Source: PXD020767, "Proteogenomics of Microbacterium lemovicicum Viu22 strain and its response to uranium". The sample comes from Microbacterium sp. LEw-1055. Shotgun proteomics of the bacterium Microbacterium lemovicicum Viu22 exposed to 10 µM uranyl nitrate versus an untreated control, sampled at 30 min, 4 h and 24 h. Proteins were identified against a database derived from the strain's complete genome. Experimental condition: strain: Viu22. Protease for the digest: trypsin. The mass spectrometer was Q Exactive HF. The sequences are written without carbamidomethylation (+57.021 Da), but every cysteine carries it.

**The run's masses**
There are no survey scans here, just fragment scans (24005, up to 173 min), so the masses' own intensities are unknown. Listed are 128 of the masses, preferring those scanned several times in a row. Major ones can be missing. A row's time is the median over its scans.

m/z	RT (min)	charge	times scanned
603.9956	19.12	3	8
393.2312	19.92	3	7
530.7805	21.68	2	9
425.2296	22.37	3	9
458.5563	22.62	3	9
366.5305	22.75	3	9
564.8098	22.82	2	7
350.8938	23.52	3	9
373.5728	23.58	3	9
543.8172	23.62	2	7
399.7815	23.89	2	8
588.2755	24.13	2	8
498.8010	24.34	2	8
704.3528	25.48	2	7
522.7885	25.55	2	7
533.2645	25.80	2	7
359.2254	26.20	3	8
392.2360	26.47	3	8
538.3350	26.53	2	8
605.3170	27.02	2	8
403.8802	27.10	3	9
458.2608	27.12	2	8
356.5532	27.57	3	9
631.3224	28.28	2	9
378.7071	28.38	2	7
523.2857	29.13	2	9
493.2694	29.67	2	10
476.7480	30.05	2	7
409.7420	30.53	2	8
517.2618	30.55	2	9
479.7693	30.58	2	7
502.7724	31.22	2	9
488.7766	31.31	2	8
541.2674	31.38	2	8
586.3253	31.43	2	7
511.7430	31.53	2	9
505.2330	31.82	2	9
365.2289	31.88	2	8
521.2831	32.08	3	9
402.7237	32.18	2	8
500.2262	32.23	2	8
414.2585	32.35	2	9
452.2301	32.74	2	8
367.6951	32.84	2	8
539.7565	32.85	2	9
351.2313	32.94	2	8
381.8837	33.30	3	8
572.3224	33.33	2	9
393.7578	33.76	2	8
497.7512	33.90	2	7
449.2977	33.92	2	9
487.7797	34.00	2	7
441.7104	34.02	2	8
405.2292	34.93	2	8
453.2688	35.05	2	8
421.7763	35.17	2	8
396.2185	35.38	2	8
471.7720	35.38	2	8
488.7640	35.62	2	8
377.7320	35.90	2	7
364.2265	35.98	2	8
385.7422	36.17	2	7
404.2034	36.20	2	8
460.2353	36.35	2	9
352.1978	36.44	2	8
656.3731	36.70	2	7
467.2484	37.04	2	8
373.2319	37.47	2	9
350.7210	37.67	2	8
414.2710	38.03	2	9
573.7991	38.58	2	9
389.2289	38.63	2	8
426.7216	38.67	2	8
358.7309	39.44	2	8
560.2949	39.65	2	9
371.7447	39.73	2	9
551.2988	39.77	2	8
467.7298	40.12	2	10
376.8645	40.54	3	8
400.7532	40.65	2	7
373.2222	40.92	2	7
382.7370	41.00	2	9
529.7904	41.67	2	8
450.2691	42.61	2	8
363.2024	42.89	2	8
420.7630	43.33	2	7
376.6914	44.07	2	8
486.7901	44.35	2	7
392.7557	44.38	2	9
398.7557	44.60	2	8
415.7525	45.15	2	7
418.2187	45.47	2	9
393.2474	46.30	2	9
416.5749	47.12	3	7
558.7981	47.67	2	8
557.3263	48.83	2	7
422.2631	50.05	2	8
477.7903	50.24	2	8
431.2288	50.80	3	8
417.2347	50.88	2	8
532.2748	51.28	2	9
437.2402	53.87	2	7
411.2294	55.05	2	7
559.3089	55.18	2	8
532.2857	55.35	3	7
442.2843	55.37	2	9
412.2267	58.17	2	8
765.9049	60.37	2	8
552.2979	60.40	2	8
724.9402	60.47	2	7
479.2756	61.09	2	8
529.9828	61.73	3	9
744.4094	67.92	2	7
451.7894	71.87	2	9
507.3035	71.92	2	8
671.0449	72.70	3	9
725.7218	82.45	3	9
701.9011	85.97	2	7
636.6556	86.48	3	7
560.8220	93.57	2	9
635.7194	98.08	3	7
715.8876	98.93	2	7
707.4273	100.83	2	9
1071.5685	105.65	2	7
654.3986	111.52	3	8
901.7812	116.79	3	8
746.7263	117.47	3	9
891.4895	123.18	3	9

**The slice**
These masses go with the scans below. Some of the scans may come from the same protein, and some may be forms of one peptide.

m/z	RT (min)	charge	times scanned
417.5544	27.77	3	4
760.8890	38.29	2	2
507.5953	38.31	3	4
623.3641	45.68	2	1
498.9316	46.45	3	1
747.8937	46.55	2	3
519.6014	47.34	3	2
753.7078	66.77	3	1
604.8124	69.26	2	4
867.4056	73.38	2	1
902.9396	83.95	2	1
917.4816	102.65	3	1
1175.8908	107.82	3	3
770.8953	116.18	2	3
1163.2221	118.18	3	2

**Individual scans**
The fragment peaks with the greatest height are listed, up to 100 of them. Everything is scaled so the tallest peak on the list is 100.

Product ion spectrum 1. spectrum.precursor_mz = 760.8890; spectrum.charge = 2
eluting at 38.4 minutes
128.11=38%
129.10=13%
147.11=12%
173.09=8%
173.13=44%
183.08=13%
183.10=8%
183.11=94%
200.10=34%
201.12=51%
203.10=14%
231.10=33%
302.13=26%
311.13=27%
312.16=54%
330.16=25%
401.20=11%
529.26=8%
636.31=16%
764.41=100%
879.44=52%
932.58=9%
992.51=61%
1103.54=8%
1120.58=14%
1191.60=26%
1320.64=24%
Peptide: VTEAQLDGFRQEK
Confidence: firm
Other contenders: none
Interpreted peaks:
764.41	y6
183.11	b2-H2O
992.51	y8
312.16	b3-H2O
879.44	y7
201.12	b2
173.13	a2
200.10	int(AQ)
231.10	int(TE)
1191.60	y10
302.13	int(TEA)
330.16	b3
1320.64	y11
203.10	int(TE-CO)
1120.58	y9
129.10	y1-H2O
147.11	y1
401.20	b4
529.26	b5
1103.54	y9-NH3

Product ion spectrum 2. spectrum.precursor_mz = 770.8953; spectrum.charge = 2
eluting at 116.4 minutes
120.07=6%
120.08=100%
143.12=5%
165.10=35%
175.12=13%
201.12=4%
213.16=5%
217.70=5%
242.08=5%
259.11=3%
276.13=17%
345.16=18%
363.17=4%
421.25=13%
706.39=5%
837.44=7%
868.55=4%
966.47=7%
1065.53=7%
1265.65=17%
Peptide: FQSIVEMGLDFVR
Confidence: firm
Other contenders: none
Interpreted peaks:
120.08	imm. F
345.16	b3-H2O
276.13	b2
1265.65	y11
421.25	y3
175.12	y1
837.44	y7
966.47	y8
1065.53	y9
706.39	y6
213.16	int(IV)
363.17	b3
201.12	int(SI)
259.11	b2-NH3

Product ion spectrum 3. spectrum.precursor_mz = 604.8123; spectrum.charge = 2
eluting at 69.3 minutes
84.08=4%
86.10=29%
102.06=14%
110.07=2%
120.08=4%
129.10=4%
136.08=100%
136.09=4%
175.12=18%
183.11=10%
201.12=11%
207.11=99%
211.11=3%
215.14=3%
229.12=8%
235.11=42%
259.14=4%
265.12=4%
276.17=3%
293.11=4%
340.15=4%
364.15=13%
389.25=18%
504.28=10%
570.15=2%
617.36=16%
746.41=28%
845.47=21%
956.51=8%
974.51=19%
Peptide: AYEVELDLTR
Confidence: firm
Other contenders: none
Interpreted peaks:
136.08	imm. Y
207.11	a2
235.11	b2
86.10	imm. L/I
746.41	y6
845.47	y7
974.51	y8
175.12	y1
389.25	y3
617.36	y5
102.06	imm. E
364.15	b3
201.12	int(EV-CO)
504.28	y4
229.12	int(EV)
956.51	y8-H2O
259.14	y2-NH3
293.11	int(YE)
265.12	int(YE-CO)
211.11	int(EV-H2O)
276.17	y2
215.14	int(LT)

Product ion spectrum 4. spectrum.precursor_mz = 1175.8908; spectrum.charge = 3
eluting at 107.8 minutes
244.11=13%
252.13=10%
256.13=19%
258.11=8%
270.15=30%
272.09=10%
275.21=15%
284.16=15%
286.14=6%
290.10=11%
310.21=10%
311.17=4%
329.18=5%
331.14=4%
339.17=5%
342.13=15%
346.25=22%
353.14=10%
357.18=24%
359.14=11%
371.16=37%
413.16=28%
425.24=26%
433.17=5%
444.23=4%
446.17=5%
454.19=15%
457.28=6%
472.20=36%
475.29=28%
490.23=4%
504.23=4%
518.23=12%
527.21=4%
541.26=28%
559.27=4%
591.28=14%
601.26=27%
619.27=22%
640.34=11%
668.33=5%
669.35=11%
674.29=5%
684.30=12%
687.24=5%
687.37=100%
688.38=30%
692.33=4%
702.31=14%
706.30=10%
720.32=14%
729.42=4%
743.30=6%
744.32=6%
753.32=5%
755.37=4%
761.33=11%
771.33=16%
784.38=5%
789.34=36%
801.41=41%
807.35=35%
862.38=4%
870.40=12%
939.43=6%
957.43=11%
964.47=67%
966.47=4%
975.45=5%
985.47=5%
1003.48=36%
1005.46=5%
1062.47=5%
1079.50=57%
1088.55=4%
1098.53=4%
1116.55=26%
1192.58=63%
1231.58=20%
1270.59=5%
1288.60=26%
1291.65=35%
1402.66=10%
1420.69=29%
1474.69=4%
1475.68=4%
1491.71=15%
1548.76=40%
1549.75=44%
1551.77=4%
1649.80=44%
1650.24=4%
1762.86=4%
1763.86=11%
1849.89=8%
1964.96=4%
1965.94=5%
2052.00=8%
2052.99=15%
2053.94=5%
Peptide: TPASDFTSPVIDGWSDSLTGAEVLDYNPDEAKK
Confidence: firm
Other contenders: none
Interpreted peaks:
687.37	y6
964.47	y8
1192.58	y10
1079.50	y9
1549.75	y14 13C
1649.80	y15
801.41	y7
1548.76	y14
371.16	int(PASD)
789.34	b8-H2O
472.20	b5
1003.48	b10
1291.65	y11
807.35	b8
270.15	b3
1420.69	y12
475.29	y4
413.16	int(PDEA)
541.26	int(PDEAK)
601.26	b6-H2O
1116.55	b11
425.24	int(PVID)
1288.60	b13
357.18	b4
346.25	y3
619.27	b6
1231.58	b12
256.13	int(PAS)
454.19	b5-H2O
342.13	int(PDE)
275.21	y2
2052.99	y19 13C
1491.71	y13
284.16	int(SPV)
720.32	b7
591.28	a6
702.31	b7-H2O
244.11	int(GW)
518.23	int(PASDF)
290.10	int(SDS)
669.35	y6-H2O
272.09	int(SDS-H2O)
310.21	int(PVI)
252.13	b3-H2O
258.11	int(GAE)
2052.00	y19
286.14	int(TSP)
457.28	y4-H2O
985.47	b10-H2O
1270.59	b13-H2O
784.38	y7-NH3
329.18	a4
446.17	int(DGWS)
339.17	b4-H2O
1062.47	y9-NH3
1475.68	b14 13C
1474.69	b14
331.14	int(GWS)
1964.96	y18

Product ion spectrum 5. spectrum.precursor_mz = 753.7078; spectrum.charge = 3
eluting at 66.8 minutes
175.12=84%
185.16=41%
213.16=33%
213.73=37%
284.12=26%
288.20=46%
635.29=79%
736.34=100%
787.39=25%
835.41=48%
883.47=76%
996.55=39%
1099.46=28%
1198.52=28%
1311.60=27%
Peptide: SEAEDRQPGEVLIVTGMSGAGR
Confidence: good
Other contenders: none
Interpreted peaks:
736.34	y8
175.12	y1
635.29	y7
835.41	y9
185.16	int(VL-CO)
213.16	int(VL)
1099.46	b10
1198.52	b11
1311.60	b12
284.12	int(PGE)

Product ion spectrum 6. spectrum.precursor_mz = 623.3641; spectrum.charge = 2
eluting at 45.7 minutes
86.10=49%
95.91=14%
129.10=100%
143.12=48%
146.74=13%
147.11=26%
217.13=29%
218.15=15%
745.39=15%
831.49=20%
Peptide: GLPFKTEAAIAK
Confidence: good
Other contenders: none
Interpreted peaks:
129.10	y1-H2O
86.10	imm. L/I
143.12	a2
147.11	y1
831.49	y8
218.15	y2

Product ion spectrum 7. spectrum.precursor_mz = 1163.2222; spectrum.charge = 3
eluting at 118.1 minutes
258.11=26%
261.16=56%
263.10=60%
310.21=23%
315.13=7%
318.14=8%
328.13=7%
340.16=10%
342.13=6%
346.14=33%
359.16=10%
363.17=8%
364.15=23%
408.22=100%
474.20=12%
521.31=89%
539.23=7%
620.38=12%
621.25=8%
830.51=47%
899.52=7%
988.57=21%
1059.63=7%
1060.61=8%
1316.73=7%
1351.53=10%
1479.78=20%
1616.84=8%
Peptide: DFTQEGGPQSFIYDASQHYQEAGTPLVIFGGK
Confidence: good
Other contenders: none
Interpreted peaks:
408.22	y4
521.31	y5
263.10	b2
261.16	y3
830.51	y8
346.14	b3-H2O
258.11	int(QE)
310.21	int(PLV)
364.15	b3
988.57	y10
1479.78	y14
620.38	y6
474.20	b4-H2O
359.16	int(TQE)
340.16	int(GGPQ)
363.17	int(QSF)
621.25	b5
1616.84	y15
315.13	int(QEG)
1059.63	y11
1316.73	y13

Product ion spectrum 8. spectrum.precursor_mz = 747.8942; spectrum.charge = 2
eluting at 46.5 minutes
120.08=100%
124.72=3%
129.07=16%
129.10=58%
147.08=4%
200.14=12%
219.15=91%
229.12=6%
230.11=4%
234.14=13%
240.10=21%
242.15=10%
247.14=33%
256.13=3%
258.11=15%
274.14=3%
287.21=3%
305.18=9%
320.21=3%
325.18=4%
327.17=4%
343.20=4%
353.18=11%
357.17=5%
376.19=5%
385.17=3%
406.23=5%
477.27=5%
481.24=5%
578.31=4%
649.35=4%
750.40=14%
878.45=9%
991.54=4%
Peptide: FVEQLQTATATAKS
Confidence: firm
Other contenders: none
Interpreted peaks:
120.08	imm. F
219.15	a2
247.14	b2
240.10	int(EQ-H2O)
258.11	int(EQ)
750.40	y8
234.14	y2
200.14	int(AK)
242.15	int(QL)
878.45	y9
305.18	y3
229.12	int(VE)
477.27	y5
357.17	int(VEQ)
376.19	b3
406.23	y4
578.31	y6
649.35	y7
230.11	int(QT)
991.54	y10
256.13	int(TAT-H2O)
274.14	int(TAT)

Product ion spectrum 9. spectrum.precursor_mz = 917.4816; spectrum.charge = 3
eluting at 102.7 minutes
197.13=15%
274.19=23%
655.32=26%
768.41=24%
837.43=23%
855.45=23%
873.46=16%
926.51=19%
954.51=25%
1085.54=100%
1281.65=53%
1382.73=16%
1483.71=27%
Peptide: RNAGGQALSVLTVDSPVPDELLDEVR
Confidence: good
Other contenders: none
Interpreted peaks:
1085.54	y9
1281.65	y11
1483.71	y13
655.32	b7
954.51	b10
768.41	b8
837.43	b9-H2O
274.19	y2
1382.73	b14
873.46	y7
197.13	int(PV)

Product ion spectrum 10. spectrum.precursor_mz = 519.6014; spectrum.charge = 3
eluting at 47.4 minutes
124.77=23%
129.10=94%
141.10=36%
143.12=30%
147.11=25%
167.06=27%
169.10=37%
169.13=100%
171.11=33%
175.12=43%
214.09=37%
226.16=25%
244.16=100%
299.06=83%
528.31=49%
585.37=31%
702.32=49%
Peptide: KWQSGDMPVGINPK
Confidence: good
Other contenders: none
Interpreted peaks:
244.16	y2
129.10	y1-H2O
528.31	y5
702.32	b6
226.16	y2-H2O
147.11	y1

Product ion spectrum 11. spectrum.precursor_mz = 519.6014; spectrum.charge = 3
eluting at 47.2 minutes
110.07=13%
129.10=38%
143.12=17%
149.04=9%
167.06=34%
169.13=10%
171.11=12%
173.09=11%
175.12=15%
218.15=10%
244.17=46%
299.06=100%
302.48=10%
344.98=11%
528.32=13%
Peptide: KWQSGDMPVGINPK
Confidence: tentative
Other contenders: none
Interpreted peaks:
244.17	y2
129.10	y1-H2O
528.32	y5

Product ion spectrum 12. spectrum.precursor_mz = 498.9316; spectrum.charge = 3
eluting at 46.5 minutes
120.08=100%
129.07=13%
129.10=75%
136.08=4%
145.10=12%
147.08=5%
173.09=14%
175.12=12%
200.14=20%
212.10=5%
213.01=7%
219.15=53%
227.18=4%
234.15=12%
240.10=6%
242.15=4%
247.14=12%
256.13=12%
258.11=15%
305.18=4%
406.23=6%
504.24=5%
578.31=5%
The same neutral mass as scan 8, in a different charge state and at about the same time. Shared peaks include that scan's b2, y2, y3, y4 and y6.
Peptide: FVEQLQTATATAKS
Confidence: good
Other contenders: none
Interpreted peaks:
120.08	imm. F
219.15	a2
200.14	int(AK)
258.11	int(EQ)
173.09	int(TA)
234.15	y2
145.10	int(TA-CO)
247.14	b2
240.10	int(EQ-H2O)
406.23	y4
578.31	y6
504.24	b4
242.15	int(QL)
305.18	y3

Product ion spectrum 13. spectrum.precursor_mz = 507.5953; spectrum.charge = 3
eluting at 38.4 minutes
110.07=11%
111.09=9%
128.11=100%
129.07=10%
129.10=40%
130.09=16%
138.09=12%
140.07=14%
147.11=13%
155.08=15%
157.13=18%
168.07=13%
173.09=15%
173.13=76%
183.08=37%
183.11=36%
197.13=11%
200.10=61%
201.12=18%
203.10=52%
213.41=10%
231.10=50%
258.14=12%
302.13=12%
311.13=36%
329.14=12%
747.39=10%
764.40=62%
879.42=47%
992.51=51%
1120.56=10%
The same neutral mass as scan 1, in a different charge state and at about the same time. Recurring here: scan 1's b2, y1, y6, y7, y8 and y9.
Peptide: VTEAQLDGFRQEK
Confidence: firm
Other contenders: none
Interpreted peaks:
173.13	a2
764.40	y6
992.51	y8
879.42	y7
129.10	y1-H2O
311.13	int(EAQ-H2O)
183.11	b2-H2O
201.12	b2
130.09	y1-NH3
147.11	y1
329.14	int(EAQ)
302.13	int(TEA)
258.14	y2-H2O
1120.56	y9
747.39	y6-NH3

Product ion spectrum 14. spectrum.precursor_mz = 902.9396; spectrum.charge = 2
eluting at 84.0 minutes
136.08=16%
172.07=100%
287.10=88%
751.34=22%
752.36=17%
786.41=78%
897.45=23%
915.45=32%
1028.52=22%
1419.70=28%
Peptide: NGDVYDLIEPEQSIGR
Confidence: good
Other contenders: none
Interpreted peaks:
172.07	b2
287.10	b3
786.41	y7
915.45	y8
1419.70	y12
897.45	y8-H2O
1028.52	y9
136.08	imm. Y

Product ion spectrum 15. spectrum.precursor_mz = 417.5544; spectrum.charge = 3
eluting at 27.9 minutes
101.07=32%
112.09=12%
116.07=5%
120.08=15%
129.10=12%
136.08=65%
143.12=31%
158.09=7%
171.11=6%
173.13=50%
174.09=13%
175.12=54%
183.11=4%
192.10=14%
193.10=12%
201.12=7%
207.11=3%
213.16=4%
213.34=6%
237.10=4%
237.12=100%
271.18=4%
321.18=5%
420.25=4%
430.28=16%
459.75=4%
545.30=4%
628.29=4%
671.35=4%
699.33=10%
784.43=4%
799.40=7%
Peptide: no peptide assigned

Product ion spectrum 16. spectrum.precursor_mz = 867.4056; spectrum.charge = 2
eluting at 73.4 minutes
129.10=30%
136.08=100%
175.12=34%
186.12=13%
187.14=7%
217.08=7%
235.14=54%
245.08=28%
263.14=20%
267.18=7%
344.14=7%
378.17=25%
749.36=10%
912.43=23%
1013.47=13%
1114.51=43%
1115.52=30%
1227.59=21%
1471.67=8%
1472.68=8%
Peptide: YVDELTTYSVEQMR
Confidence: firm
Other contenders: none
Interpreted peaks:
136.08	imm. Y
235.14	a2
1114.51	y9
175.12	y1
245.08	int(DE)
378.17	b3
912.43	y7
1227.59	y10
263.14	b2
1013.47	y8
749.36	y6
1472.68	y12 13C
1471.67	y12
344.14	int(VDE)
217.08	int(DE-CO)

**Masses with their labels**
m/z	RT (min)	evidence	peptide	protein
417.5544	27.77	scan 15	unlabelled	-
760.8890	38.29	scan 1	VTEAQLDGFRQEK	-
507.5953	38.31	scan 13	VTEAQLDGFRQEK	-
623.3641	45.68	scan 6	GLPFKTEAAIAK	-
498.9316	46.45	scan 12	FVEQLQTATATAKS	-
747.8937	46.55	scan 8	FVEQLQTATATAKS	-
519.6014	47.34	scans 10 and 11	KWQSGDMPVGINPK	-
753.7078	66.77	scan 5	SEAEDRQPGEVLIVTGMSGAGR	-
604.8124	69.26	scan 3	AYEVELDLTR	-
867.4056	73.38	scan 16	YVDELTTYSVEQMR	-
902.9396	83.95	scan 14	NGDVYDLIEPEQSIGR	-
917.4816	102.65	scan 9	RNAGGQALSVLTVDSPVPDELLDEVR	-
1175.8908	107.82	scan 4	TPASDFTSPVIDGWSDSLTGAEVLDYNPDEAKK	-
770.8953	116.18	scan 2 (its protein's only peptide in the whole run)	FQSIVEMGLDFVR	atpB (rests on one peptide)
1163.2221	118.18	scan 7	DFTQEGGPQSFIYDASQHYQEAGTPLVIFGGK	-